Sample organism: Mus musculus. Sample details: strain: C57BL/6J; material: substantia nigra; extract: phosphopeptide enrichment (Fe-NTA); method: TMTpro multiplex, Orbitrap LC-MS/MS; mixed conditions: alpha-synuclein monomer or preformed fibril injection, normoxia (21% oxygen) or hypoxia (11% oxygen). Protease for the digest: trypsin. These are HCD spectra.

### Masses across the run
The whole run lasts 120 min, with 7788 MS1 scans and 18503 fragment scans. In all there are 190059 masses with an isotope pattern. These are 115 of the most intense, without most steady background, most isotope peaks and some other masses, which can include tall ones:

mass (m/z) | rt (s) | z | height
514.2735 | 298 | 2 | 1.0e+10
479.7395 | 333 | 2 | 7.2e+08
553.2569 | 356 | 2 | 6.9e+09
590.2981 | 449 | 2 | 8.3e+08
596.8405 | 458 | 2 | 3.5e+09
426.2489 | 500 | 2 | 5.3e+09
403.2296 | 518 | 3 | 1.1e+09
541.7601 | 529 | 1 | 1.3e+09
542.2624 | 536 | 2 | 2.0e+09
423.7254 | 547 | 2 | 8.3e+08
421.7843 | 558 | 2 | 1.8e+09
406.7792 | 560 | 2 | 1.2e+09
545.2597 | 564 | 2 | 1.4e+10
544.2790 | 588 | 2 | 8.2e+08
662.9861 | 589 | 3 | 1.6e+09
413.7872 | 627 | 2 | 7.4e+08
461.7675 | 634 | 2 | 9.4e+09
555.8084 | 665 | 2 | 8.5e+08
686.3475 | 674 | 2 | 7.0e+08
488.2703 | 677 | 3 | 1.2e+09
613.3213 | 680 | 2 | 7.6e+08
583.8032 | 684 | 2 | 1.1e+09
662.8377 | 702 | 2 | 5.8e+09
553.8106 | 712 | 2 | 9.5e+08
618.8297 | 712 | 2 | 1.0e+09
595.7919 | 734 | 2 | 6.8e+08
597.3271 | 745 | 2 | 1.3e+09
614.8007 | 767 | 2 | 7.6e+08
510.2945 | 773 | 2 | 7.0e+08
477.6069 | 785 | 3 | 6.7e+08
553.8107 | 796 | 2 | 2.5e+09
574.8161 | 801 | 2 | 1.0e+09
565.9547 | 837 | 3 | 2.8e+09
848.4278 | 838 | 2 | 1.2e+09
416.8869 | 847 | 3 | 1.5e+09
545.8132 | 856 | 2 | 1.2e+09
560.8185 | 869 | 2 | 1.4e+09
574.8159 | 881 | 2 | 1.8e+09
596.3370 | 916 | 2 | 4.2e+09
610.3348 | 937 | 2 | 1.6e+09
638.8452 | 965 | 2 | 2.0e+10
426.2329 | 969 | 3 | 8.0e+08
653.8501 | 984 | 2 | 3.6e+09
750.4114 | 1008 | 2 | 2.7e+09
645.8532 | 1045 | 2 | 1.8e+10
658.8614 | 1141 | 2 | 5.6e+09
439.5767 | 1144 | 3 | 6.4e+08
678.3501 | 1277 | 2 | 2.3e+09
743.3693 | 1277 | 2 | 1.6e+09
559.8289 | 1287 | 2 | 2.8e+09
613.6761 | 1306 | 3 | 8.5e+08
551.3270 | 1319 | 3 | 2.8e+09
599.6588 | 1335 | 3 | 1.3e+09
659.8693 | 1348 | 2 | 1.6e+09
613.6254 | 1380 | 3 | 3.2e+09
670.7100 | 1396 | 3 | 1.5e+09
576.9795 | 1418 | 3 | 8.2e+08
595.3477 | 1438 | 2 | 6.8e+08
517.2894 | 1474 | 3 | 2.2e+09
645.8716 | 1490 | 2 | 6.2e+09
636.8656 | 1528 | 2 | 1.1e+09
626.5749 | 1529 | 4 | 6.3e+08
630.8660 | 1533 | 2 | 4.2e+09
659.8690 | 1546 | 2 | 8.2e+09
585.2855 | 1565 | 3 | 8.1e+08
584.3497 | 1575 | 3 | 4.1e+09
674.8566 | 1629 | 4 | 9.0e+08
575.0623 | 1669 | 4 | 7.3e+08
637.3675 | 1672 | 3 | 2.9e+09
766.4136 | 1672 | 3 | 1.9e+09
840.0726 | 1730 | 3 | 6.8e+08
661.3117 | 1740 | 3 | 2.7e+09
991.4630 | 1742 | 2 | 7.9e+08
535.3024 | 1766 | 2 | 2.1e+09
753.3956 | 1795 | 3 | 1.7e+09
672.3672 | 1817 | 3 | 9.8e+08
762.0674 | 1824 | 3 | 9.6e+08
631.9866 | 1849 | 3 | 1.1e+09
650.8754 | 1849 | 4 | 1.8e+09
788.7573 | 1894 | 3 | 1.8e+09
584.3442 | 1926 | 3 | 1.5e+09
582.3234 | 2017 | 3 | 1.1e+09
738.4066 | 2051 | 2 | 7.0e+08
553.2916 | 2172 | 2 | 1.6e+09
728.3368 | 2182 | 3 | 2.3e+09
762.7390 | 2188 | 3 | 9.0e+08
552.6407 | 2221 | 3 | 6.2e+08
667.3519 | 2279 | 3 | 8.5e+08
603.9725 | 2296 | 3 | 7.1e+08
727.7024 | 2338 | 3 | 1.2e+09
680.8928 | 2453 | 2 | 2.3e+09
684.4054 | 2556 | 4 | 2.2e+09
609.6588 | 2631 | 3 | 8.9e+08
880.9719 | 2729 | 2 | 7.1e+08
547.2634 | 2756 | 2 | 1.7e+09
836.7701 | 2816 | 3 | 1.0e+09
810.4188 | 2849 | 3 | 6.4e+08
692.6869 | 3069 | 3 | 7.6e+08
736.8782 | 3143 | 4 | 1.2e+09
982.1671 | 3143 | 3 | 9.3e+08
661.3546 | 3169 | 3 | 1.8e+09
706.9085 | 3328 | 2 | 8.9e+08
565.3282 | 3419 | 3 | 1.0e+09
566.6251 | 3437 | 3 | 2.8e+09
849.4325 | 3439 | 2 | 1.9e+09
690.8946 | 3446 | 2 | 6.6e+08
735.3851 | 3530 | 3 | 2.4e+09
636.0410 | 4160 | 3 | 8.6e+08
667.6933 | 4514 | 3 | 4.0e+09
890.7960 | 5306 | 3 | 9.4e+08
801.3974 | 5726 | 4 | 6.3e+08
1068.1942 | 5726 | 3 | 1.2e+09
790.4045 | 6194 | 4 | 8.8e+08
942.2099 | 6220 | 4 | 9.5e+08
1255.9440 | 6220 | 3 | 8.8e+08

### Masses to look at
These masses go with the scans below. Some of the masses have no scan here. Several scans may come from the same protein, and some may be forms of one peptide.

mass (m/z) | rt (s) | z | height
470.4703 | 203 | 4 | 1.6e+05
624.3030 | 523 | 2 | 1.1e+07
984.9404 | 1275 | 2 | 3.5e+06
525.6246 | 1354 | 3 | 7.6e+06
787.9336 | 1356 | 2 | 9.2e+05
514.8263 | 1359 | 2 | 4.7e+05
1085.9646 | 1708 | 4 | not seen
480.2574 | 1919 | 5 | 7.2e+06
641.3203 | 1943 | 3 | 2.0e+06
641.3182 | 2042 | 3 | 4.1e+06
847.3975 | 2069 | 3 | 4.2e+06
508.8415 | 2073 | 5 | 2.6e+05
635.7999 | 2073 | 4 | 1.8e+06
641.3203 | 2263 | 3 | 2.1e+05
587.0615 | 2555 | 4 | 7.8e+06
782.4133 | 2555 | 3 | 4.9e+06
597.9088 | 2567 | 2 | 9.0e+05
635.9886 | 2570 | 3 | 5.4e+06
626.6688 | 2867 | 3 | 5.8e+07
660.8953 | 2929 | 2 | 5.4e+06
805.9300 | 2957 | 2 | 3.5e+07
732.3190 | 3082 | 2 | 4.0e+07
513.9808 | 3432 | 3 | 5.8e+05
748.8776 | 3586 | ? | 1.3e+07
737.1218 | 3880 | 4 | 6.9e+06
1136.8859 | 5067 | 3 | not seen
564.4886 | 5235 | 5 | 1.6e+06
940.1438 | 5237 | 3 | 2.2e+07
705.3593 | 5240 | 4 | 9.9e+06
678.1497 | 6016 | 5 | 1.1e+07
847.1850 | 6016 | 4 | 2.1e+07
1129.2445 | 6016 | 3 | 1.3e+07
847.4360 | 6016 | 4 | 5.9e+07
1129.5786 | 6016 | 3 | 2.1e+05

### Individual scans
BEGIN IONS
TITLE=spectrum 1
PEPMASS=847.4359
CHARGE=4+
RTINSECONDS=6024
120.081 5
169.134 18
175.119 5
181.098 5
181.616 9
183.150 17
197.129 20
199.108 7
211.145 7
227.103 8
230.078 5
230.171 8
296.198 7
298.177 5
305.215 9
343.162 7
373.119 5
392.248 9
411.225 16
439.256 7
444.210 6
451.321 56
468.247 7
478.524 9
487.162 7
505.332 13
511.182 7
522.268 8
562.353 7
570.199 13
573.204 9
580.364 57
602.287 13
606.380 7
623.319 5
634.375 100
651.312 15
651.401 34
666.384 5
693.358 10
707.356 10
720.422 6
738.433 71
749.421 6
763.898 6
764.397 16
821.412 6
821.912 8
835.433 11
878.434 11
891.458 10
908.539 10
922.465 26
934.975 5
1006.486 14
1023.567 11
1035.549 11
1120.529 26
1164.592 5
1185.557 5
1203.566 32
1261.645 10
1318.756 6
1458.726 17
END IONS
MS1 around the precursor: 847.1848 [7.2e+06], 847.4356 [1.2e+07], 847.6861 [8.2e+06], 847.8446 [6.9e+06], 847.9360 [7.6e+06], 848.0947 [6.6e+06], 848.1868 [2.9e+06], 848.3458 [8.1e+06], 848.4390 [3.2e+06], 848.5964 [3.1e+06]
Ion assignments:
- b(3)+, 634.375
- y(4)+, 738.433
- y(2)+, 580.364
- y(1)+, 451.321
- y(3)+, 651.401
- b(8)-H3PO4+, 1203.566
- b(7)+, 1120.529
- int. PV, 197.129
- int. PV-CO, 169.134
- int. PI-CO, 183.150
- int. PVVD, 411.225
- b(6)+, 1006.486
- b(2)+, 505.332
- y(7)+, 1023.567
- b(5)+, 891.458
- y(6)+, 908.539
- b(1)+, 392.248
- tag ion, 305.215
- int. EP, 227.103
- int. IDN, 343.162
- int. PVVDG, 468.247
- int. TP, 199.108
- y(2)-H2O+, 562.353
- a(3)+, 606.380
- int. PIID, 439.256
- int. PVV, 296.198
- int. PI, 211.145
- int. PC(cam)DN, 487.162
- y(10)+, 1318.756
- int. DNIT, 444.210
- y(4)-H2O+, 720.422
- int. PIIDNI, 666.384
- int. PC(cam)D, 373.119
- int. DN, 230.078
- int. TP-H2O, 181.098
- int. TPV, 298.177
Top hit: (tmtpro)-SLEPC(cam)DNT(ph)PIIDNITPVVDGISAEK(tmtpro) at M+1 [confident, 99%]
Protein: Kinesin heavy chain isoform 5C (Kif5c, P28738)

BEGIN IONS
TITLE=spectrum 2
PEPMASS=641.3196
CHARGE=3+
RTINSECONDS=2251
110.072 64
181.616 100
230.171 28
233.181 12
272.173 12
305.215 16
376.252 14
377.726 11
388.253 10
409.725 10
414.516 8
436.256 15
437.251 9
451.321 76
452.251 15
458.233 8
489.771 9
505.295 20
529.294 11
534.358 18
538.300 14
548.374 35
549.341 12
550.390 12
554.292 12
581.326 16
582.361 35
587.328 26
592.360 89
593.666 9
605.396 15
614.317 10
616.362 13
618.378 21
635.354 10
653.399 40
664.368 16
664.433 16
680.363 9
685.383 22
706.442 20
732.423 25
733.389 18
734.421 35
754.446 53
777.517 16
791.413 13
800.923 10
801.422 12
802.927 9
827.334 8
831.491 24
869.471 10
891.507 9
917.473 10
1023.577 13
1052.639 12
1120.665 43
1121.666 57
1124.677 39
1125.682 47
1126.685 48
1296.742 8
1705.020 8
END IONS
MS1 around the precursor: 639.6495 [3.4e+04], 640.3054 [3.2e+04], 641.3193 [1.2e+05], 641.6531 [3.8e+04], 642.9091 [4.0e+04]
Ion assignments:
- y(1)+, 451.321
- H immonium, 110.072
- y(4)+, 754.446
- y(3)+, 653.399
- y(2)+, 582.361
- tag ion, 305.215
- b(1)+, 452.251
- y(7)++, 538.300
- b(3)-CH4SO+, 616.362
- y(7)-H2O++, 529.294
- y(4)++, 377.726
- y(6)++, 489.771
- b(3)+, 680.363
- y(5)-H2O++, 437.251
- y(5)+, 891.507
Top hit: (tmtpro)-M(ox)LDS(ph)PSHTAMK(tmtpro) [fairly confident, 85%] or (tmtpro)-MLDS(ph)PSH(ox)TAMK(tmtpro) [doubtful, 5%] or (tmtpro)-MLDS(ph)P(ox)SHTAMK(tmtpro) [doubtful, 5%]
Same sequence; the site is what is uncertain.
Protein: HEAT repeat-containing protein 5B (Heatr5b, Q8C547)

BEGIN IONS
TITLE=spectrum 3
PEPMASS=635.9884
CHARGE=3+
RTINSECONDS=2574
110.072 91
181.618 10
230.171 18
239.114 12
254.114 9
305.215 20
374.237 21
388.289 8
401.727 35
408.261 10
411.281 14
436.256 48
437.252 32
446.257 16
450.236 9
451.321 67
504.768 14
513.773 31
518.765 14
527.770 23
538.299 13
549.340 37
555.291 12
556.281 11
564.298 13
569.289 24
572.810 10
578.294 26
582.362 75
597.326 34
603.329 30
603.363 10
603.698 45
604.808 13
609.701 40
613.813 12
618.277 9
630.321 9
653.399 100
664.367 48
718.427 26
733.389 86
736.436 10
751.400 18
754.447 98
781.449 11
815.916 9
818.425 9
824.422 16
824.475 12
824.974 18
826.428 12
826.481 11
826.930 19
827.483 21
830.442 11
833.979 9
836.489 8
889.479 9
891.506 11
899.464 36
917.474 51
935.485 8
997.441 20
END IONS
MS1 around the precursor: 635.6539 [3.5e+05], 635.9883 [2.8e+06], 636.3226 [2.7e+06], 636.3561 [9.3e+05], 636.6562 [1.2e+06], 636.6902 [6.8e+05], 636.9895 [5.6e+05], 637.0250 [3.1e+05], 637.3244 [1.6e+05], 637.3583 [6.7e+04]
Against scan 2, this peptide measures about 15.99 Da lighter. Shared peaks include scan 2's y(1)+, y(2)+, y(3)+, y(4)+, y(5)+ and y(7)++. Shifted by that mass: that scan's b(1)+ to 436.256, b(3)+ to 664.367.
Ion assignments:
- y(3)+, 653.399
- y(4)+, 754.447
- H immonium, 110.072
- b(4)-H3PO4+, 733.389
- y(2)+, 582.362
- y(1)+, 451.321
- b(6)-H3PO4+, 917.474
- b(3)+, 664.367
- b(1)+, 436.256
- b(2)+, 549.340
- y(5)-H2O++, 437.252
- precursor-H3PO4+++, 603.329
- b(8)-H3PO4++, 578.294
- b(7)-H3PO4++, 527.770
- b(6)-H2O+, 997.441
- tag ion, 305.215
- y(5)++, 446.257
- y(7)++, 538.299
- int. HT, 239.114
- b(9)-H3PO4++, 613.813
- b(5)-H3PO4+, 830.442
- y(5)+, 891.506
- y(4)-H2O+, 736.436
- y(8)-H3PO4++, 572.810
- a(1)+, 408.261
- b(8)-H2O++, 618.277
Top hit: (tmtpro)-MLDS(ph)PSHTAMK(tmtpro) [fairly confident, 95%]
Protein: HEAT repeat-containing protein 5B (Heatr5b, Q8C547)

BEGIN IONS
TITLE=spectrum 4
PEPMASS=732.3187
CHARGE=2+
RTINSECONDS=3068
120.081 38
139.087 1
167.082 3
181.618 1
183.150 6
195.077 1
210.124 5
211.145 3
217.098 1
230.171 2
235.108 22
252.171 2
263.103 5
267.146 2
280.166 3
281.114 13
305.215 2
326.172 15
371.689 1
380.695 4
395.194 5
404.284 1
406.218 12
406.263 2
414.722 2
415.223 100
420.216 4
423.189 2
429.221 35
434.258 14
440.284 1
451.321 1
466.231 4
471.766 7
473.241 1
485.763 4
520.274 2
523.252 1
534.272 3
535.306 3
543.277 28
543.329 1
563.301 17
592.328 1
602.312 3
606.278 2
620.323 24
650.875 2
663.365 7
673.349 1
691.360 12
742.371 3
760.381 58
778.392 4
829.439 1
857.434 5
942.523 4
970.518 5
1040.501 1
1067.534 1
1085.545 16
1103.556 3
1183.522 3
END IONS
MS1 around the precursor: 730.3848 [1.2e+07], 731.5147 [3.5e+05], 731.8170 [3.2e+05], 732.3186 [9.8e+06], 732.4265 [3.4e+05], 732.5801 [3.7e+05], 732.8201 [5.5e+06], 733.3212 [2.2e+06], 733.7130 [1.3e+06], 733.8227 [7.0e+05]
Ion assignments:
- b(5)-H3PO4+, 760.381
- F immonium, 120.081
- b(3)+, 620.323
- b(2)+, 563.301
- b(8)-H3PO4+, 1085.545
- int. PLD, 326.172
- b(1)+, 434.258
- y(2)+, 281.114
- b(4)+, 691.360
- a(4)+, 663.365
- int. PL-CO, 183.150
- y(2)-H2O+, 263.103
- b(6)-H3PO4+, 857.434
- b(7)-H3PO4+, 970.518
- b(3)-H2O+, 602.312
- a(2)+, 535.306
- b(8)+, 1183.522
- int. PL, 211.145
- a(1)+, 406.263
- y(5)+, 606.278
- tag ion, 305.215
- b(4)-H2O+, 673.349
- int. PLDF, 473.241
- a(3)+, 592.328
Top hit: (tmtpro)-EEGAS(ph)PLDFD [confident, 99%]
Protein: Vesicle-fusing ATPase (Nsf, P46460)

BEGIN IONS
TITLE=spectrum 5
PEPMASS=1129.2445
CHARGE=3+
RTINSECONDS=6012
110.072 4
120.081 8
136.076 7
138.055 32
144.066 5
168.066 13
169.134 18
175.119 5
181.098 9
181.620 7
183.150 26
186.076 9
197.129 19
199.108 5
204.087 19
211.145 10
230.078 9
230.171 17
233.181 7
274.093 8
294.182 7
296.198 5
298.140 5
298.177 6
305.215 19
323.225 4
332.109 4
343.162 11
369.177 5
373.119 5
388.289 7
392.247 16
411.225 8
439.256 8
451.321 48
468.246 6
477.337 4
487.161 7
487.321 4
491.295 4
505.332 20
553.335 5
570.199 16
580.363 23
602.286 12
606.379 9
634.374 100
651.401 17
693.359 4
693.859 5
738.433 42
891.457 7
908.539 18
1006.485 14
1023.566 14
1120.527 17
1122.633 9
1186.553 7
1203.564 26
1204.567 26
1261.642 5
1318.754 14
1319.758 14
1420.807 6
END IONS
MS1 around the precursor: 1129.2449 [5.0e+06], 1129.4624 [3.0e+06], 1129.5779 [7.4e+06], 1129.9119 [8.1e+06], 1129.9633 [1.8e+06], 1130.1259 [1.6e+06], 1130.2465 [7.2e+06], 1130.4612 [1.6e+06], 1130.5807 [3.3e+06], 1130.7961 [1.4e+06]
Ion assignments:
- b(3)+, 634.374
- y(1)+, 451.321
- y(4)+, 738.433
- b(8)-H3PO4+ 13C, 1204.567
- int. PI-CO, 183.150
- b(8)-H3PO4+, 1203.564
- y(2)+, 580.363
- b(2)+, 505.332
- tag ion, 305.215
- int. PV, 197.129
- y(6)+, 908.539
- int. PV-CO, 169.134
- y(3)+, 651.401
- b(7)+, 1120.527
- b(1)+, 392.247
- y(10)+ 13C, 1319.758
- y(10)+, 1318.754
- b(6)+, 1006.485
- y(7)+, 1023.566
- int. IDN, 343.162
- int. PI, 211.145
- int. DN, 230.078
- int. TP-H2O, 181.098
- y(8)+, 1122.633
- a(3)+, 606.379
- int. PVVD, 411.225
- int. PIID, 439.256
- int. PC(cam)DN, 487.161
- b(5)+, 891.457
- int. PVVDG, 468.246
- int. TPV, 298.177
- int. PC(cam)D, 373.119
- int. TP, 199.108
- int. PVV, 296.198
- a(2)+, 477.337
- b(2)-H2O+, 487.321
Top hit: (tmtpro)-SLEPC(cam)DNT(ph)PIIDNITPVVDGISAEK(tmtpro) [fairly confident, 95%]
Protein: Kinesin heavy chain isoform 5C (Kif5c, P28738)

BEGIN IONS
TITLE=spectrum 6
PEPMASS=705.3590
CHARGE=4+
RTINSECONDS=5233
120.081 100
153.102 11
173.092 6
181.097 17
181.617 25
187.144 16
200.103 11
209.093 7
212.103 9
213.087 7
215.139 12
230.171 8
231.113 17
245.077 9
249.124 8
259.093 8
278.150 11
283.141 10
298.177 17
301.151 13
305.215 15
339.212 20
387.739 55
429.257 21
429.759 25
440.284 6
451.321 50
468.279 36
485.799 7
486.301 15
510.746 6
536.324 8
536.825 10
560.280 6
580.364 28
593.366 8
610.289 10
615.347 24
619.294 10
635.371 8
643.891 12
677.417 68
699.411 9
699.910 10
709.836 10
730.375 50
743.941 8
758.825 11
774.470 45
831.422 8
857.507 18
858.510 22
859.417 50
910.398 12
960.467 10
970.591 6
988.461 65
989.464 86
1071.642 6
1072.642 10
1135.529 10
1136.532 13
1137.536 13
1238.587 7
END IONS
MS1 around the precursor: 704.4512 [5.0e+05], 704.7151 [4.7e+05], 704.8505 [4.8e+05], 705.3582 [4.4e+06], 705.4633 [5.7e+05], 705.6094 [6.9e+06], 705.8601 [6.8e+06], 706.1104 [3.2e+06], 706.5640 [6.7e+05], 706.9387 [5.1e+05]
Ion assignments:
- F immonium, 120.081
- y(3)+, 677.417
- b(5)+, 988.461
- y(4)++, 387.739
- b(3)+, 730.375
- y(1)+, 451.321
- b(4)+, 859.417
- y(4)+, 774.470
- b(1)+, 468.279
- y(2)+, 580.364
- b(2)+, 615.347
- y(5)-H3PO4++, 429.257
- y(3)++, 339.212
- y(5)-H3PO4+, 857.507
- int. FT-H2O, 231.113
- int. TI-CO, 187.144
- tag ion, 305.215
- b(6)+ 13C2, 1137.536
- int. TAQ, 301.151
- b(6)+ 13C, 1136.532
- int. TI, 215.139
- int. AQ, 200.103
- b(6)+, 1135.529
- y(7)-H3PO4++ 13C, 536.825
- a(5)+, 960.467
- int. TAQ-H2O, 283.141
- int. DE, 245.077
- y(7)-H3PO4++, 536.324
- int. FT, 249.124
- a(4)+, 831.422
- int. EE, 259.093
- y(6)-H3PO4++, 485.799
- int. TA, 173.092
- y(6)-H3PO4+, 970.591
- y(7)-H3PO4+, 1071.642
- a(1)+, 440.284
Top hit: (tmtpro)-YFDEEFTAQTITIT(ph)PPEK(tmtpro) [confident, 99%]
Protein: RAC-gamma serine/threonine-protein kinase (Akt3, Q9WUA6)

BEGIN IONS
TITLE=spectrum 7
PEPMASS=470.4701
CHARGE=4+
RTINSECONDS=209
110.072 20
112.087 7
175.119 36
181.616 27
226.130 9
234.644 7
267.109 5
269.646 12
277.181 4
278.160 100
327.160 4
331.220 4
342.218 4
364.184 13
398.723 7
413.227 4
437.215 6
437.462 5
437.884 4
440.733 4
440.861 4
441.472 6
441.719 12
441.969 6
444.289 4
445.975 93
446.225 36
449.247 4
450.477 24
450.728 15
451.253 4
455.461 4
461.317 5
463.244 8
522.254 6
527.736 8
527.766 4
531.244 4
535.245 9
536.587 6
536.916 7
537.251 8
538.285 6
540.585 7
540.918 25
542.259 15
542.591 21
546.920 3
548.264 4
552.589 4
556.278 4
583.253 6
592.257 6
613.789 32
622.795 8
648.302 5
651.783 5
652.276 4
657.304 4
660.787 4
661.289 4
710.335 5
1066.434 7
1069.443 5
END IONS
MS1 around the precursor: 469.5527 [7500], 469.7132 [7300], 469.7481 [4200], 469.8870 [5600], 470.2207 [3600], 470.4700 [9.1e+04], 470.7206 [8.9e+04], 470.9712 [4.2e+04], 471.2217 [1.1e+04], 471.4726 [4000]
Ion assignments:
- y(4)++, 278.160
- precursor-H3PO4++++, 445.975
- y(1)+, 175.119
- precursor-H3PO4++++ 13C, 446.225
- b(8)-H3PO4++, 613.789
- H immonium, 110.072
- y(6)++, 364.184
- y(4)-NH3++, 269.646
- y(3)-NH3++, 226.130
- b(5)-H3PO4++, 463.244
- y(9)-H3PO4++, 527.736
- R-NH3 immonium, 112.087
- y(3)++, 234.644
- b(4)-H3PO4++, 398.723
- y(4)-NH3+, 538.285
- y(10)-H3PO4++, 592.257
- b(1)+, 461.317
- y(6)-NH3+, 710.335
- int. HE, 267.109
- b(6)-H3PO4++, 527.766
- b(9)-H3PO4++, 657.304
- b(7)-H3PO4++, 556.278
- y(5)-NH3++, 327.160
- y(3)-NH3+, 451.253
- y(11)-H3PO4++ 13C, 661.289
- y(2)+, 331.220
- y(11)-H3PO4++, 660.787
Top hit: (tmtpro)-RHES(ph)EEGDSHRR [confident, 99%]
Protein: Pre-mRNA 3'-end-processing factor FIP1 (Fip1l1, Q9D824)

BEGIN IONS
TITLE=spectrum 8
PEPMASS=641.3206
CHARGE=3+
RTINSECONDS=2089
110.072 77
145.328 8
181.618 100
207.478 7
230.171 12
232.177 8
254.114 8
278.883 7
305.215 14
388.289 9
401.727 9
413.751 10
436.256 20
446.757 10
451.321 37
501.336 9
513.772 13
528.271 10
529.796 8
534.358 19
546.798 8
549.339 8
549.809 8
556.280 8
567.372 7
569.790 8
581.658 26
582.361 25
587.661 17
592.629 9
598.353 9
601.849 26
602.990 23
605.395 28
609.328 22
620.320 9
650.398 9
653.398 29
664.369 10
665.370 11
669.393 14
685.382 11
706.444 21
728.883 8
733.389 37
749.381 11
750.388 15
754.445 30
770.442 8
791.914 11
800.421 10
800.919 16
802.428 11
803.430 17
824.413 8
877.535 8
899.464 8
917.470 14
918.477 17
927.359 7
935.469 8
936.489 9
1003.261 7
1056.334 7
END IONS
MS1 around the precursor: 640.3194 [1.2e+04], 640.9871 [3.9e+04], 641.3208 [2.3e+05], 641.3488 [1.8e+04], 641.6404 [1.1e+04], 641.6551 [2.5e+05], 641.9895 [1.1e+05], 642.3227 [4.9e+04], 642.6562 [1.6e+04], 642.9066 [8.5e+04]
Relative to scan 3, the neutral mass is about 16.00 Da heavier. Recurring here: that scan's b(1)+, b(2)+, b(3)+ and y(1)+. Moved by the same mass: that scan's y(2)+ to 598.353, y(3)+ to 669.393, y(4)+ to 770.442.
Ion assignments:
- H immonium, 110.072
- y(1)+, 451.321
- b(4)-H3PO4+, 733.389
- y(3)-CH4SO+, 605.395
- y(4)-CH4SO+, 706.444
- b(1)+, 436.256
- y(2)-CH4SO+, 534.358
- b(6)-H3PO4+, 917.470
- tag ion, 305.215
- y(3)+, 669.393
- b(3)+, 664.369
- y(2)+, 598.353
- b(2)+, 549.339
- y(4)+, 770.442
Top hit: (tmtpro)-MLDS(ph)PSHTAM(ox)K(tmtpro) [fairly confident, 95%] or (tmtpro)-MLDSPS(ph)HTAM(ox)K(tmtpro) [doubtful, 5%]
Same sequence; the site is what is uncertain.
Protein: HEAT repeat-containing protein 5B (Heatr5b, Q8C547)

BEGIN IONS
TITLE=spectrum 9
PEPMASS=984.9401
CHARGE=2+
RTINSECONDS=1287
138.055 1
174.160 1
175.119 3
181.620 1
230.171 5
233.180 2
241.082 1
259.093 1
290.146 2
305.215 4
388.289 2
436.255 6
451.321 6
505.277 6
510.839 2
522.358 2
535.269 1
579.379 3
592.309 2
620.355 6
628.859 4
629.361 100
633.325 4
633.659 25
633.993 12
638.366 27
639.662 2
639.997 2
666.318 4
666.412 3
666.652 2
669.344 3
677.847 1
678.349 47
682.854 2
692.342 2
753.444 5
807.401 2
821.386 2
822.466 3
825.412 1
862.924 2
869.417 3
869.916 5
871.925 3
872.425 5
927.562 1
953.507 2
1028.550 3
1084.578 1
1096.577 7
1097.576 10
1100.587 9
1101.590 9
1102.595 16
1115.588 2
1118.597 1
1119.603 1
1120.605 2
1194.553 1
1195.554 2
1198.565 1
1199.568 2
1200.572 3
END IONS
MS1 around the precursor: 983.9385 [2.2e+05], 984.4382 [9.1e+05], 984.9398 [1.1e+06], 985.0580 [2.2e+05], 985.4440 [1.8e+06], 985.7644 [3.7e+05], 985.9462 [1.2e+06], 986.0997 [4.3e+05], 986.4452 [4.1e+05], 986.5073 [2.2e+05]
Ion assignments: -
Top hit: unidentified

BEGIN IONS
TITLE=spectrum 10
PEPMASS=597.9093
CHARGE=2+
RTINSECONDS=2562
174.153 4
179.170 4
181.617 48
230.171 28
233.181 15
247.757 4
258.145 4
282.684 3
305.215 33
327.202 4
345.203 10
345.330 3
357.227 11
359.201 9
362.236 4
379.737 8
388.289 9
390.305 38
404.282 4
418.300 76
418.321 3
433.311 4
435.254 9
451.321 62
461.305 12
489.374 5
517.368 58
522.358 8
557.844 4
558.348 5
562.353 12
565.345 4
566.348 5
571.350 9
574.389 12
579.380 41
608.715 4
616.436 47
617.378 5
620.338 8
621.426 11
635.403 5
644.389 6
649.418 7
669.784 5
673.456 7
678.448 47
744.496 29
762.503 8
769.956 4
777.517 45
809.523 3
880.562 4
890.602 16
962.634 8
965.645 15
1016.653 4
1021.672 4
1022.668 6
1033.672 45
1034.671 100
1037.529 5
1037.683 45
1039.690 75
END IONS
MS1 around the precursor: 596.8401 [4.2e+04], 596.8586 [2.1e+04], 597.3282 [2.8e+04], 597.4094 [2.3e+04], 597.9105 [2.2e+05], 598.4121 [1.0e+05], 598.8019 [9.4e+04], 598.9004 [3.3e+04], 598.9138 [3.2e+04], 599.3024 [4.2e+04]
Ion assignments: -
Top hit: no confident match

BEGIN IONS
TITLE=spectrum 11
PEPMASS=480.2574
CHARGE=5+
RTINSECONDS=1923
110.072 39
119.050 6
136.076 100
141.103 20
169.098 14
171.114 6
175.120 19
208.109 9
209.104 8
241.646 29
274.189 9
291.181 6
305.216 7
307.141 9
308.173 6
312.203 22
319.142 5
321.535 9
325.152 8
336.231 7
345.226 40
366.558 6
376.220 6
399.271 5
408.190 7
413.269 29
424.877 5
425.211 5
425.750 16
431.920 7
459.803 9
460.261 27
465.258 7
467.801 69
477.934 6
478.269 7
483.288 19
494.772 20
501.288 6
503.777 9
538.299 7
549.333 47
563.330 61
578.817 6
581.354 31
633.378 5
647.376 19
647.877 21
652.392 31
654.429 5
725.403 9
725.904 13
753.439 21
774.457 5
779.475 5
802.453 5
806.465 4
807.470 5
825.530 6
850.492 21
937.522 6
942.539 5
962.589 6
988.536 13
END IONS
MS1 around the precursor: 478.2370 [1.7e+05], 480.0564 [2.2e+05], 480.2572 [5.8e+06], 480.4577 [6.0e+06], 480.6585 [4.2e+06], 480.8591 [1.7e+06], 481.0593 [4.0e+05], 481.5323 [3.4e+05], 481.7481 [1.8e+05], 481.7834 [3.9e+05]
Ion assignments:
- Y immonium, 136.076
- b(7)++, 563.330
- y(3)+, 345.226
- H immonium, 110.072
- y(6)+, 652.392
- y(5)+, 581.354
- b(5)++, 413.269
- y(4)++, 241.646
- y(9)-H3PO4++, 460.261
- y(8)+, 850.492
- b(9)++ 13C, 647.877
- y(7)+, 753.439
- int. PA-CO, 141.103
- y(1)+, 175.120
- b(9)++, 647.376
- y(8)++, 425.750
- int. PA, 169.098
- b(11)-H3PO4++ 13C, 725.904
- b(11)-H3PO4++, 725.403
- y(2)+, 274.189
- b(6)+++, 321.535
- y(10)-H3PO4++, 503.777
- int. HA, 209.104
- b(3)++, 336.231
- b(9)+++, 431.920
- tag ion, 305.216
- y(4)-NH3+, 465.258
- int. AVH, 308.173
- b(6)+, 962.589
- y(5)++, 291.181
- b(5)+, 825.530
- int. AV, 171.114
- b(3)-NH3+, 654.429
- y(12)+++ 13C, 425.211
- y(12)+++, 424.877
Top hit: (tmtpro)-PIRPGHYPASS(ph)PTAVHAVR [leaning, 70%] or (tmtpro)-PIRPGHYPAS(ph)SPTAVHAVR [doubtful, 25%]
Same sequence; the site is what is uncertain.
Protein: Kinesin heavy chain isoform 5C (Kif5c, P28738)

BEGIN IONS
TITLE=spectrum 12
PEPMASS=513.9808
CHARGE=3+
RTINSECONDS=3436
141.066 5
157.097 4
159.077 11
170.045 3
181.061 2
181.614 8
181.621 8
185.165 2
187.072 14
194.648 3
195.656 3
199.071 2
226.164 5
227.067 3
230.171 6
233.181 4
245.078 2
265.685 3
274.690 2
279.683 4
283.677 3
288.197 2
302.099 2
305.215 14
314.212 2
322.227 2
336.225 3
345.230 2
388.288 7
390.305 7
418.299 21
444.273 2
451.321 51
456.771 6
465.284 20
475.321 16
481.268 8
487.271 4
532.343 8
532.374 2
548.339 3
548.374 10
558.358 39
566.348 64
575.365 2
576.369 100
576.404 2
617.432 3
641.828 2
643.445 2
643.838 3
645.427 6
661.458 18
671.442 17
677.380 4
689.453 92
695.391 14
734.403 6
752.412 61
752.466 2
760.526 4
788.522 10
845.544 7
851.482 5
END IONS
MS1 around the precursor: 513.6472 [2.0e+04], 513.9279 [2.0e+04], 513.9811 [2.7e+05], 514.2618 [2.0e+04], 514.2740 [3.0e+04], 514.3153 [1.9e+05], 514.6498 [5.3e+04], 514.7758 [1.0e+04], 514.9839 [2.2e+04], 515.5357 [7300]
Ion assignments:
- b(3)+, 576.369
- b(4)+, 689.453
- y(2)+, 566.348
- y(4)+, 752.412
- y(1)+, 451.321
- b(3)-H2O+, 558.358
- b(1)+, 418.299
- a(4)+, 661.458
- b(4)-H2O+, 671.442
- b(2)+, 475.321
- y(3)+, 695.391
- tag ion, 305.215
- int. GE, 187.072
- int. GT, 159.077
- a(3)+, 548.374
- b(5)+, 788.522
- b(6)+, 845.544
- a(1)+, 390.305
- y(4)-H2O+, 734.403
- int. GT-H2O, 141.066
- y(1)++, 226.164
- y(5)+, 851.482
- a(5)+, 760.526
- y(3)-H2O+, 677.380
- int. VG, 157.097
- y(2)++, 283.677
- int. ED-H2O, 227.067
- y(2)-H2O+, 548.339
- int. GED, 302.099
- int. ED, 245.078
Top hit: (tmtpro)-IGTLVGEDK(tmtpro) [confident, 99%]
Protein: NADH dehydrogenase [ubiquinone] 1 alpha subcomplex subunit 12 (Ndufa12, Q7TMF3)

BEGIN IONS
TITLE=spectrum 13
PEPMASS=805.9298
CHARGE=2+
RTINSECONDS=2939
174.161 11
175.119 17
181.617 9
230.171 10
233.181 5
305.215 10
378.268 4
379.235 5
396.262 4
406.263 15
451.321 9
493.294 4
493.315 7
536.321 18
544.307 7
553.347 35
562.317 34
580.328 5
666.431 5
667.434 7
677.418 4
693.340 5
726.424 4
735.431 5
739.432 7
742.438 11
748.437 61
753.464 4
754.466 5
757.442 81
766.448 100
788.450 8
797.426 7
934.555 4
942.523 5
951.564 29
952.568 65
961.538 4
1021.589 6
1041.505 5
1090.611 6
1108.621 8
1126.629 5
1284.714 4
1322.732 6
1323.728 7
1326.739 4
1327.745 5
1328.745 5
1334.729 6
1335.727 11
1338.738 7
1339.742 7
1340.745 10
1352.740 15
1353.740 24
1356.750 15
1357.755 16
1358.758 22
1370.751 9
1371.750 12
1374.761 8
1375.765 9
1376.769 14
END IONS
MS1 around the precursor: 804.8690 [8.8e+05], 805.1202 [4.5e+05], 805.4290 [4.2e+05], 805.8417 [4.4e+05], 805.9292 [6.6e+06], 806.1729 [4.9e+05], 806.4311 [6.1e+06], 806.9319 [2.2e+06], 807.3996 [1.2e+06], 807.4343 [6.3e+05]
Ion assignments:
- y(5)+, 553.347
- b(3)-H3PO4+, 562.317
- y(9)+, 951.564
- y(5)-NH3+, 536.321
- y(1)+, 175.119
- b(1)+, 406.263
- tag ion, 305.215
- y(6)+, 666.431
- int. PPLA, 379.235
- y(7)+, 753.464
- a(1)+, 378.268
- b(2)+, 493.294
Top hit: (tmtpro)-TSS(ph)PTSLPPLAR [fairly confident, 95%]
Protein: Eukaryotic translation initiation factor 4 gamma 3 (Eif4g3, Q80XI3)

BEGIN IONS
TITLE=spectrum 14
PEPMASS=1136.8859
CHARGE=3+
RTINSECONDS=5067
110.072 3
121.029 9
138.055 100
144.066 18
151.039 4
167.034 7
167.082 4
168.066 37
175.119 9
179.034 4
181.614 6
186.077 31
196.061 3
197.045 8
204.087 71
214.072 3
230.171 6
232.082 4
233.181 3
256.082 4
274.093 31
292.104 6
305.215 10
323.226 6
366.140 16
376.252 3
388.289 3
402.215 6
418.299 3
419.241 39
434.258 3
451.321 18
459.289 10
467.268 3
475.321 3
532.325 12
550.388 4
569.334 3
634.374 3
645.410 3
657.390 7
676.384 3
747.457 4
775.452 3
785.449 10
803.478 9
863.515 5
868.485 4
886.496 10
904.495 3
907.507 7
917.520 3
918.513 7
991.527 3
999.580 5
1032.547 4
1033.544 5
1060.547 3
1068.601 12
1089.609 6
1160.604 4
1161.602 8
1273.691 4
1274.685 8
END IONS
Ion assignments: -
Top hit: none found

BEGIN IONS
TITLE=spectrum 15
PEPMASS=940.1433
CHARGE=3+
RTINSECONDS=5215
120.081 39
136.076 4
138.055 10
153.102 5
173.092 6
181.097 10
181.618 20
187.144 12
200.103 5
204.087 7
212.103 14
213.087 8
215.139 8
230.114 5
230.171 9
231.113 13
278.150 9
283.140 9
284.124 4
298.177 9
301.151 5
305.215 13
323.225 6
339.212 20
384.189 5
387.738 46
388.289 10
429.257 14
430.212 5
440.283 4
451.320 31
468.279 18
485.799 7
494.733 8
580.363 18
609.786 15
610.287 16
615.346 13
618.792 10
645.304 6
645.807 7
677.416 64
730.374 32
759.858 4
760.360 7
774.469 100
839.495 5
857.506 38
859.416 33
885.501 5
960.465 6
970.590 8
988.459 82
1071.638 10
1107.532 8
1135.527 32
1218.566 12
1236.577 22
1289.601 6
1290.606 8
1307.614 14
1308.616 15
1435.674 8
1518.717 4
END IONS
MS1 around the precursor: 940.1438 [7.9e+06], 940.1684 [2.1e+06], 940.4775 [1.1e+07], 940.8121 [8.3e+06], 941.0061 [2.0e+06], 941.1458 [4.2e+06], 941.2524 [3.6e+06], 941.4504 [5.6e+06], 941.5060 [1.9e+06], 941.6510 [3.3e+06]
The same neutral mass as scan 6, in a different charge state and at about the same time. The peaks in common include scan 6's b(5)+, b(6)+, y(1)+, y(2)+, y(3)+, y(3)++, y(4)+ and y(4)++.
Ion assignments:
- y(4)+, 774.469
- b(5)+, 988.459
- y(3)+, 677.416
- y(4)++, 387.738
- F immonium, 120.081
- y(5)-H3PO4+, 857.506
- b(4)+, 859.416
- b(6)+, 1135.527
- b(3)+, 730.374
- y(1)+, 451.320
- b(7)+, 1236.577
- y(3)++, 339.212
- y(2)+, 580.363
- b(1)+, 468.279
- b(8)+ 13C, 1308.616
- y(5)-H3PO4++, 429.257
- b(8)+, 1307.614
- int. QT-H2O, 212.103
- tag ion, 305.215
- b(2)+, 615.346
- b(7)-H2O+, 1218.566
- int. TI-CO, 187.144
- y(7)-H3PO4+, 1071.638
- int. TAQ-H2O, 283.140
- b(9)+, 1435.674
- int. TI, 215.139
- y(6)-H3PO4+, 970.590
- b(8)-H2O+ 13C, 1290.606
- a(6)+, 1107.532
- y(6)-H3PO4++, 485.799
- b(8)-H2O+, 1289.601
- int. TA, 173.092
- a(5)+, 960.465
- int. TAQ, 301.151
- int. AQ, 200.103
- int. QT, 230.114
- a(1)+, 440.283
- Y immonium, 136.076
- b(10)-H2O+, 1518.717
Top hit: (tmtpro)-YFDEEFTAQTITIT(ph)PPEK(tmtpro) [confident, 99%]
Protein: RAC-gamma serine/threonine-protein kinase (Akt3, Q9WUA6)

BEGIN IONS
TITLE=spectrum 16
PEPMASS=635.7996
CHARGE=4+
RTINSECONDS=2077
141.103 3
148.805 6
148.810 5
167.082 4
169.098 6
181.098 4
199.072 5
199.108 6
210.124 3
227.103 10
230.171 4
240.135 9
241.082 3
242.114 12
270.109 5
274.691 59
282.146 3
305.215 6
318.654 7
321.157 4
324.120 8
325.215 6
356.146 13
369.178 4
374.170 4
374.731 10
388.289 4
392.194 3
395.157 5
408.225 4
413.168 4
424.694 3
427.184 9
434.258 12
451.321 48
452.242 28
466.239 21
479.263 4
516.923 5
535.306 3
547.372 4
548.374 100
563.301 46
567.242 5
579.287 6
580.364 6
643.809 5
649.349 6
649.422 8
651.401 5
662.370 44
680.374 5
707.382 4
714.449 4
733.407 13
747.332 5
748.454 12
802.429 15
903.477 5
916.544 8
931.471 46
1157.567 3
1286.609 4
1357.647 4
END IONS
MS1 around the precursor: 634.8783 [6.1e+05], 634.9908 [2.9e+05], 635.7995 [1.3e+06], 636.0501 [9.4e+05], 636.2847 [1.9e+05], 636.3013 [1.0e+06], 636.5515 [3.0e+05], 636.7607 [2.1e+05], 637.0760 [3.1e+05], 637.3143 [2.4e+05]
Ion assignments:
- y(2)+, 548.374
- y(2)++, 274.691
- y(1)+, 451.321
- b(2)+, 563.301
- b(6)-H3PO4+, 931.471
- b(3)+, 662.370
- b(5)-H3PO4+, 802.429
- b(4)+, 733.407
- int. EPE, 356.146
- b(1)+, 434.258
- int. EP, 227.103
- int. PEEA, 427.184
- y(3)+, 649.422
- y(6)-H3PO4+, 916.544
- int. PT, 199.108
- y(3)++, 325.215
- tag ion, 305.215
- b(9)-H3PO4+, 1286.609
- int. PT-H2O, 181.098
- y(11)-H3PO4++, 707.382
- b(10)-H3PO4+, 1357.647
- a(2)+, 535.306
- b(8)-H3PO4+, 1157.567
Top hit: (tmtpro)-EEVAS(ph)EPEEAAS(ph)PTTPK(tmtpro) [fairly confident, 95%] or (tmtpro)-EEVAS(ph)EPEEAASPT(ph)TPK(tmtpro) [doubtful, 5%]
Same sequence; the site is what is uncertain.
Protein: Nucleolar protein 56 (Nop56, Q9D6Z1)

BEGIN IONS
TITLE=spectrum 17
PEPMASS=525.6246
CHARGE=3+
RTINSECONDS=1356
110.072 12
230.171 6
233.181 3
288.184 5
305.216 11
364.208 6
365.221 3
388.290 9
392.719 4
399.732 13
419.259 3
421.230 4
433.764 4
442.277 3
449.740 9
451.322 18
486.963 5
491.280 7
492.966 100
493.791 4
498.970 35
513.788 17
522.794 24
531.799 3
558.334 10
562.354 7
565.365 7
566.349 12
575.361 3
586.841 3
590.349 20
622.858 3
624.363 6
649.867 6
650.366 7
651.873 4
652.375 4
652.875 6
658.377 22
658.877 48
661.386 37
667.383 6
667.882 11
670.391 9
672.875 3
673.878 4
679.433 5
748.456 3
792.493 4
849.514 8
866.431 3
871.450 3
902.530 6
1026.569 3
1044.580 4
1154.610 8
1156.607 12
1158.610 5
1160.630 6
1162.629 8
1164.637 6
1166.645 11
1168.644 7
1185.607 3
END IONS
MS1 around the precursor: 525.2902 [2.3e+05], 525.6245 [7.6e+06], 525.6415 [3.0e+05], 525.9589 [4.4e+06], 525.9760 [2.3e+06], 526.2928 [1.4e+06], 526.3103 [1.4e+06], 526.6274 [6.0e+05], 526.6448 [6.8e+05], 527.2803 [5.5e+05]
Ion assignments:
- precursor-H3PO4+++, 492.966
- y(1)+, 451.322
- b(7)-H3PO4++, 513.788
- b(5)-H3PO4++, 399.732
- y(7)+, 1156.607
- y(2)+, 566.349
- tag ion, 305.216
- b(2)-NH3+, 558.334
- y(6)-H3PO4+, 902.530
- b(2)++, 288.184
- y(3)+, 679.433
- b(1)+, 419.259
- b(7)-H3PO4+, 1026.569
- y(4)-H3PO4+, 748.456
- b(4)++, 365.221
- b(2)+, 575.361
Top hit: (tmtpro)-NRPGS(ph)LDK(tmtpro) [confident, 99%]
Protein: Sickle tail protein (Skt, A2AQ25)

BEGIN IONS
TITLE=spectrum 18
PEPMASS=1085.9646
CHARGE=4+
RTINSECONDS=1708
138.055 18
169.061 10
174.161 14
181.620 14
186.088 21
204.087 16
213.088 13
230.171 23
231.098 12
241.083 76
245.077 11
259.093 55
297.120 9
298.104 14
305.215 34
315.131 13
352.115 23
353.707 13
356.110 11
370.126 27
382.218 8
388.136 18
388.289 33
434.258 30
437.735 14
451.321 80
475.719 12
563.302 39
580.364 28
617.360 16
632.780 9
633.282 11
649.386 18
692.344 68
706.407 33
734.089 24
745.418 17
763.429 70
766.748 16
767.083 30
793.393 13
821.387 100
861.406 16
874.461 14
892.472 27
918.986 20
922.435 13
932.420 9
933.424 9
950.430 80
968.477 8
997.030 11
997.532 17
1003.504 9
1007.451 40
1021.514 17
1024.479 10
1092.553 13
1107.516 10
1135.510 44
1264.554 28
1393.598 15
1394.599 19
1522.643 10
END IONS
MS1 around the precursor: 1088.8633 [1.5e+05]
Ion assignments: -
Top hit: unassigned

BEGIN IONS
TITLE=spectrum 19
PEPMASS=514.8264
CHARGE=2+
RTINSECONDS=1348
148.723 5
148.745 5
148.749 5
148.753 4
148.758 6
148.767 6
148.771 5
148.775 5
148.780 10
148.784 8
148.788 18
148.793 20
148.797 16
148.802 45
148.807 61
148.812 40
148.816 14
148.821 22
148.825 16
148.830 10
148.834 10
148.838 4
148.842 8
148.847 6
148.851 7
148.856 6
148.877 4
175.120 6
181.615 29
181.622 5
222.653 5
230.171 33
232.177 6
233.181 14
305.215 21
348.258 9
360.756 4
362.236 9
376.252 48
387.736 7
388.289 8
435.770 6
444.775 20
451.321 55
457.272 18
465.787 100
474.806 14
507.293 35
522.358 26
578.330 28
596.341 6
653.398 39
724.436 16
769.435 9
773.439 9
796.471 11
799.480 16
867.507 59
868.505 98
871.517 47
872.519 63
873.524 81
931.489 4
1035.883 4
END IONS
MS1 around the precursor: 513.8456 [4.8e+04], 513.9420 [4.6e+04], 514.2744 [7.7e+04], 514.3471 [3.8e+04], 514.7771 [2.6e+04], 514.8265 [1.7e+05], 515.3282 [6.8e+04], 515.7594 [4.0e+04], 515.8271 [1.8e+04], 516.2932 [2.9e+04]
Ion assignments:
- b(1)+, 376.252
- y(6)+, 653.398
- tag ion, 305.215
- a(1)+, 348.258
Top hit: (tmtpro)-ALHSALL [doubtful, 30%] or (tmtpro)-ALHSALI [doubtful, 30%] or other [tentative, 40%]
Leucine and isoleucine cannot be told apart here.
Protein: Interleukin-1 receptor-like 1 (Il1rl1, P14719), if the peptide is right

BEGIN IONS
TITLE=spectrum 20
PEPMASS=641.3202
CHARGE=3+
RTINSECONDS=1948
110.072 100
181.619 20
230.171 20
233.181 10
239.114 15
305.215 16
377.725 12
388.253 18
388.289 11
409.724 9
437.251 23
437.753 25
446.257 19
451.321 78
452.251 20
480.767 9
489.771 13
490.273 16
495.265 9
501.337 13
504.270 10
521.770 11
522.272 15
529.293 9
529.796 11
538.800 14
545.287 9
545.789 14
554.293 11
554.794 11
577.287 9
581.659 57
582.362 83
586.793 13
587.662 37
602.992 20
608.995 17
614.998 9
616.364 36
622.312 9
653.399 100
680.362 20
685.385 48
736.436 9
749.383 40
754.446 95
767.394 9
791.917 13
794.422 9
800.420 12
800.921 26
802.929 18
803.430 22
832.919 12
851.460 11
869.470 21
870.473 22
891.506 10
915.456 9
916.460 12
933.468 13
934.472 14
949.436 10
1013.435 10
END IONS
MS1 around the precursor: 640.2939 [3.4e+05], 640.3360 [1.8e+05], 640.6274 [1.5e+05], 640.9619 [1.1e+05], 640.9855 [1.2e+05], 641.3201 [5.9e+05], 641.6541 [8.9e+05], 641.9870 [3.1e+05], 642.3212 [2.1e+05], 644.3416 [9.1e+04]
The same precursor as scan 2, but 5 min earlier. A modification may sit on another residue here, which would move the fragments between the two sites. The peaks in common include scan 2's b(1)+, b(3)+, y(1)+, y(2)+, y(3)+, y(4)+, y(4)++ and y(5)+.
Ion assignments:
- H immonium, 110.072
- y(3)+, 653.399
- y(4)+, 754.446
- y(2)+, 582.362
- y(1)+, 451.321
- b(4)-H2O+, 749.383
- b(3)-CH4SO+, 616.364
- y(5)-H2O++ 13C, 437.753
- y(5)-H2O++, 437.251
- b(3)+, 680.362
- b(1)+, 452.251
- y(5)++, 446.257
- tag ion, 305.215
- int. HT, 239.114
- b(6)-H3PO4+ 13C, 934.472
- b(2)-CH4SO+, 501.337
- b(6)-H3PO4+, 933.468
- y(4)++, 377.725
- y(7)-H3PO4++ 13C, 529.796
- y(5)+, 891.506
- b(6)-H2O+, 1013.435
- y(4)-H2O+, 736.436
- b(4)+, 767.394
- y(6)-H3PO4++, 480.767
- y(7)-H3PO4++, 529.293
Top hit: (tmtpro)-M(ox)LDSPS(ph)HTAMK(tmtpro) [leaning, 75%] or (tmtpro)-M(ox)LDS(ph)PSHTAMK(tmtpro) [doubtful, 20%]
Same sequence; the site is what is uncertain.
Protein: HEAT repeat-containing protein 5B (Heatr5b, Q8C547)

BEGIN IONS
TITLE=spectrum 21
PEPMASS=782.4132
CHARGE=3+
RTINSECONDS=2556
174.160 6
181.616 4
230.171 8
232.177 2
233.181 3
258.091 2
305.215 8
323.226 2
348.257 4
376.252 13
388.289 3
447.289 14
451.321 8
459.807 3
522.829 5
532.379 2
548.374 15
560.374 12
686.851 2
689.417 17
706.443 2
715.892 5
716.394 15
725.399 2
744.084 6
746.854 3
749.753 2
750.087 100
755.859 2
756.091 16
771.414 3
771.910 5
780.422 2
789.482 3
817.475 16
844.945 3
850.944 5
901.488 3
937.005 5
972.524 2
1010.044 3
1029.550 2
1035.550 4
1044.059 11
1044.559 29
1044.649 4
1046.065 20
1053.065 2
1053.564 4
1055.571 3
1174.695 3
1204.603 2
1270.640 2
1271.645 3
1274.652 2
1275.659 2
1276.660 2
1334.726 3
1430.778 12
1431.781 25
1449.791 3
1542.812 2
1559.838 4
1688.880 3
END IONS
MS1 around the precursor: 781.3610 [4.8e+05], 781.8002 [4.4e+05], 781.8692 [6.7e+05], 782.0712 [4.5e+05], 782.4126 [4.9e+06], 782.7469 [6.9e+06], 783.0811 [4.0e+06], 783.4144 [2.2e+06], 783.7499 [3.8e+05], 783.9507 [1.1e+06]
Ion assignments:
- b(4)+, 689.417
- b(5)+, 817.475
- y(2)+, 548.374
- b(2)+, 447.289
- b(1)+, 376.252
- b(3)+, 560.374
- y(10)-H3PO4+, 1430.778
- tag ion, 305.215
- y(1)+, 451.321
- y(10)-H3PO4++, 715.892
- y(7)-H3PO4++, 522.829
- y(7)-H3PO4+, 1044.649
- a(1)+, 348.257
- a(5)+, 789.482
- y(5)++, 459.807
- precursor-H3PO4+++, 749.753
- a(3)+, 532.379
Top hit: (tmtpro)-AALEQPC(cam)EGS(ph)LTRPK(tmtpro) [fairly confident, 95%]
Protein: Complexin-2 (Cplx2, P84086)

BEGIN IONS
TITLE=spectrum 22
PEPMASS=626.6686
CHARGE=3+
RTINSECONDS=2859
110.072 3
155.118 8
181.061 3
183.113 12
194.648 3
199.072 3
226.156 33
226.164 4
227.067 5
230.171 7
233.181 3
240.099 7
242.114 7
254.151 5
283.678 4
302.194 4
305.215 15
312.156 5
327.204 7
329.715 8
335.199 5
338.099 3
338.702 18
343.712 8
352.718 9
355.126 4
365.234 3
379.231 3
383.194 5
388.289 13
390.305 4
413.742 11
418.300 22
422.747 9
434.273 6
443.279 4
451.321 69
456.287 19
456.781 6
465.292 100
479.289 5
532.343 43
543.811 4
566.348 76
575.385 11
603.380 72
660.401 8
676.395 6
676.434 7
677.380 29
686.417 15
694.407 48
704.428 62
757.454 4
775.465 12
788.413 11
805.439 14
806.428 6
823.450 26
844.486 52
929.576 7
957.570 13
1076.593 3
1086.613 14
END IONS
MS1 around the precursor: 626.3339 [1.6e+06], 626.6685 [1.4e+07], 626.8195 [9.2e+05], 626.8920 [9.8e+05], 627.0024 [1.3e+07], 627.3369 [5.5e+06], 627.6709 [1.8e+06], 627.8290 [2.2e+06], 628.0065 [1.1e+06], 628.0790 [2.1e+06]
Ion assignments:
- y(2)+, 566.348
- b(3)+, 603.380
- y(1)+, 451.321
- b(4)+, 704.428
- b(6)-H3PO4+, 844.486
- y(3)+, 694.407
- b(2)+, 532.343
- y(3)-NH3+, 677.380
- y(4)+, 823.450
- b(1)+, 418.300
- y(3)-H2O++, 338.702
- tag ion, 305.215
- b(4)-H2O+, 686.417
- y(4)-H2O+, 805.439
- b(8)-H3PO4+, 1086.613
- b(7)-H3PO4+, 957.570
- b(5)+, 775.465
- a(3)+, 575.385
- a(4)+, 676.434
- y(4)-NH3+, 806.428
- y(3)-H2O+, 676.395
- a(1)+, 390.305
- y(2)++, 283.678
- b(5)-H2O+, 757.454
- y(1)++, 226.164
- y(7)-H3PO4+, 1076.593
Top hit: (tmtpro)-LNATAS(ph)LEQDK(tmtpro) [confident, 99%]
Protein: Wolframin (Wfs1, P56695)

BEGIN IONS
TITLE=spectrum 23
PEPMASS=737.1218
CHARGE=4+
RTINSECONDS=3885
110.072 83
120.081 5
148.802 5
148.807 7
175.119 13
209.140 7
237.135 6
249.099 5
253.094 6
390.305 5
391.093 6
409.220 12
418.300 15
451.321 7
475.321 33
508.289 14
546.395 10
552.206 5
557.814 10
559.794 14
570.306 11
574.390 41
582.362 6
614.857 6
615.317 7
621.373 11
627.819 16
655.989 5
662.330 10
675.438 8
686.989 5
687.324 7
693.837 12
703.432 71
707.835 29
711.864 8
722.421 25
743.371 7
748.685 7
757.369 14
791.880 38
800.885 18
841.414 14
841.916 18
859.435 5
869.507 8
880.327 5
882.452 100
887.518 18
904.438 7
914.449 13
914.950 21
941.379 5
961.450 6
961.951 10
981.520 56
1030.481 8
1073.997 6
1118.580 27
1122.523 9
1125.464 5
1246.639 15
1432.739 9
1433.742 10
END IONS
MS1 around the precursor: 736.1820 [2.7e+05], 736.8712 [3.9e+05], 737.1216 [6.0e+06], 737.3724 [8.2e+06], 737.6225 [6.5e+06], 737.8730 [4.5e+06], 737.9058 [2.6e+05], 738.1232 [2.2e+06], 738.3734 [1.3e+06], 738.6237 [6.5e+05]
Ion assignments:
- y(7)+, 882.452
- H immonium, 110.072
- b(4)+, 703.432
- y(8)+, 981.520
- b(3)+, 574.390
- b(12)-H2O++, 791.880
- b(2)+, 475.321
- b(10)++, 707.835
- y(9)+, 1118.580
- y(6)+, 722.421
- b(14)++ 13C, 914.950
- b(6)+, 887.518
- b(13)-H2O++ 13C, 841.916
- b(12)++, 800.885
- b(9)++, 627.819
- b(1)+, 418.300
- y(10)+, 1246.639
- y(9)++, 559.794
- b(11)++, 757.369
- b(13)-H2O++, 841.414
- y(4)+, 508.289
- y(1)+, 175.119
- b(14)++, 914.449
- y(3)+, 409.220
- y(5)+, 621.373
- b(8)++, 570.306
- a(3)+, 546.395
- y(16)++ 13C, 961.951
- y(12)+ 13C, 1433.742
- y(12)+, 1432.739
- b(6)-H2O+, 869.507
- a(4)+, 675.438
- y(17)+++ 13C, 687.324
- int. HV-CO, 209.140
- y(16)++, 961.450
- int. HV, 237.135
- int. HD, 253.094
- int. DDC(cam), 391.093
- int. PSHDD, 552.206
- a(1)+, 390.305
- F immonium, 120.081
- y(17)+++, 686.989
Top hit: (tmtpro)-LGVEPSHDDC(cam)VSVQHVC(cam)TIVSFR [confident, 99%]
Protein: Hexokinase-1 (Hk1, P17710)

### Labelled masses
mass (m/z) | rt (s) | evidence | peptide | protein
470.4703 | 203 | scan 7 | (tmtpro)-RHES(ph)EEGDSHRR | Fip1l1
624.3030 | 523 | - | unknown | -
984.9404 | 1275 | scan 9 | unknown | -
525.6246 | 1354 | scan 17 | (tmtpro)-NRPGS(ph)LDK(tmtpro) | Skt
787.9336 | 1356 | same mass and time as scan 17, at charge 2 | (tmtpro)-NRPGS(ph)LDK(tmtpro) | Skt
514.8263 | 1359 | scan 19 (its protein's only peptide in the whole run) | (tmtpro)-ALHSALL (only a guess) | Il1rl1, if the peptide is right (rests on one peptide)
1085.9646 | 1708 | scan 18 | unknown | -
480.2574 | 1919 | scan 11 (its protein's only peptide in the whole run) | (tmtpro)-PIRPGHYPASS(ph)PTAVHAVR (site uncertain) | Kif5c (rests on one peptide)
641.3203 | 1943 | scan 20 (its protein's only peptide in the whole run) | (tmtpro)-M(ox)LDSPS(ph)HTAMK(tmtpro) (site uncertain) | Heatr5b (rests on one peptide)
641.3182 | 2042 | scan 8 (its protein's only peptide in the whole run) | (tmtpro)-MLDS(ph)PSHTAM(ox)K(tmtpro) (site uncertain) | Heatr5b (rests on one peptide)
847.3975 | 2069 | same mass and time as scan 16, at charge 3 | (tmtpro)-EEVAS(ph)EPEEAAS(ph)PTTPK(tmtpro) (site uncertain) | Nop56
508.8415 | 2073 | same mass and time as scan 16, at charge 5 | (tmtpro)-EEVAS(ph)EPEEAAS(ph)PTTPK(tmtpro) (site uncertain) | Nop56
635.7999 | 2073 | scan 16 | (tmtpro)-EEVAS(ph)EPEEAAS(ph)PTTPK(tmtpro) (site uncertain) | Nop56
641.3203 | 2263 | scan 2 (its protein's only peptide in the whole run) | (tmtpro)-M(ox)LDS(ph)PSHTAMK(tmtpro) (site uncertain) | Heatr5b (rests on one peptide)
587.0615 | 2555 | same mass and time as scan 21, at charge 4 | (tmtpro)-AALEQPC(cam)EGS(ph)LTRPK(tmtpro) | Cplx2
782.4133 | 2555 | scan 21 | (tmtpro)-AALEQPC(cam)EGS(ph)LTRPK(tmtpro) | Cplx2
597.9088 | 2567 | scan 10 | unknown | -
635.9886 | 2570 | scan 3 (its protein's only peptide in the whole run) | (tmtpro)-MLDS(ph)PSHTAMK(tmtpro) | Heatr5b (rests on one peptide)
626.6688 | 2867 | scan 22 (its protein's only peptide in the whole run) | (tmtpro)-LNATAS(ph)LEQDK(tmtpro) | Wfs1 (rests on one peptide)
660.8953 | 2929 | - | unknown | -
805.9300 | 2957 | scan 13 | (tmtpro)-TSS(ph)PTSLPPLAR | Eif4g3
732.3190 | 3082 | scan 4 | (tmtpro)-EEGAS(ph)PLDFD | Nsf
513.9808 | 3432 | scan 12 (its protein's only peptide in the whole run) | (tmtpro)-IGTLVGEDK(tmtpro) | Ndufa12 (rests on one peptide)
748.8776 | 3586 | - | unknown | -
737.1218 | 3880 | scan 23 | (tmtpro)-LGVEPSHDDC(cam)VSVQHVC(cam)TIVSFR | Hk1
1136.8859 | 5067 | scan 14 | unknown | -
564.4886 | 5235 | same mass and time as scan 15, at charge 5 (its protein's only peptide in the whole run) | (tmtpro)-YFDEEFTAQTITIT(ph)PPEK(tmtpro) | Akt3 (rests on one peptide)
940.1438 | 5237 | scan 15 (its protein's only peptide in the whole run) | (tmtpro)-YFDEEFTAQTITIT(ph)PPEK(tmtpro) | Akt3 (rests on one peptide)
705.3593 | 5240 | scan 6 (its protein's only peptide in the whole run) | (tmtpro)-YFDEEFTAQTITIT(ph)PPEK(tmtpro) | Akt3 (rests on one peptide)
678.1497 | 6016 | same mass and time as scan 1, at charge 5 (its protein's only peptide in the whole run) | (tmtpro)-SLEPC(cam)DNT(ph)PIIDNITPVVDGISAEK(tmtpro) at M+1 | Kif5c (rests on one peptide)
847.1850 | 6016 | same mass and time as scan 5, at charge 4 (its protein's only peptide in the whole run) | (tmtpro)-SLEPC(cam)DNT(ph)PIIDNITPVVDGISAEK(tmtpro) | Kif5c (rests on one peptide)
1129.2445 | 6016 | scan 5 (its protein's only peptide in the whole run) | (tmtpro)-SLEPC(cam)DNT(ph)PIIDNITPVVDGISAEK(tmtpro) | Kif5c (rests on one peptide)
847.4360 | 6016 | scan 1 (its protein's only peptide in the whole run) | (tmtpro)-SLEPC(cam)DNT(ph)PIIDNITPVVDGISAEK(tmtpro) at M+1 | Kif5c (rests on one peptide)
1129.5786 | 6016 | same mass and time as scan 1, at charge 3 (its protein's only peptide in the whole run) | (tmtpro)-SLEPC(cam)DNT(ph)PIIDNITPVVDGISAEK(tmtpro) at M+1 | Kif5c (rests on one peptide)

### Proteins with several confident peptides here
- Scans 1, 5 and 11: 2 peptides of Kinesin heavy chain isoform 5C (Kif5c, P28738). These scans cover residues 389-413 and 924-942 of its 956 residues.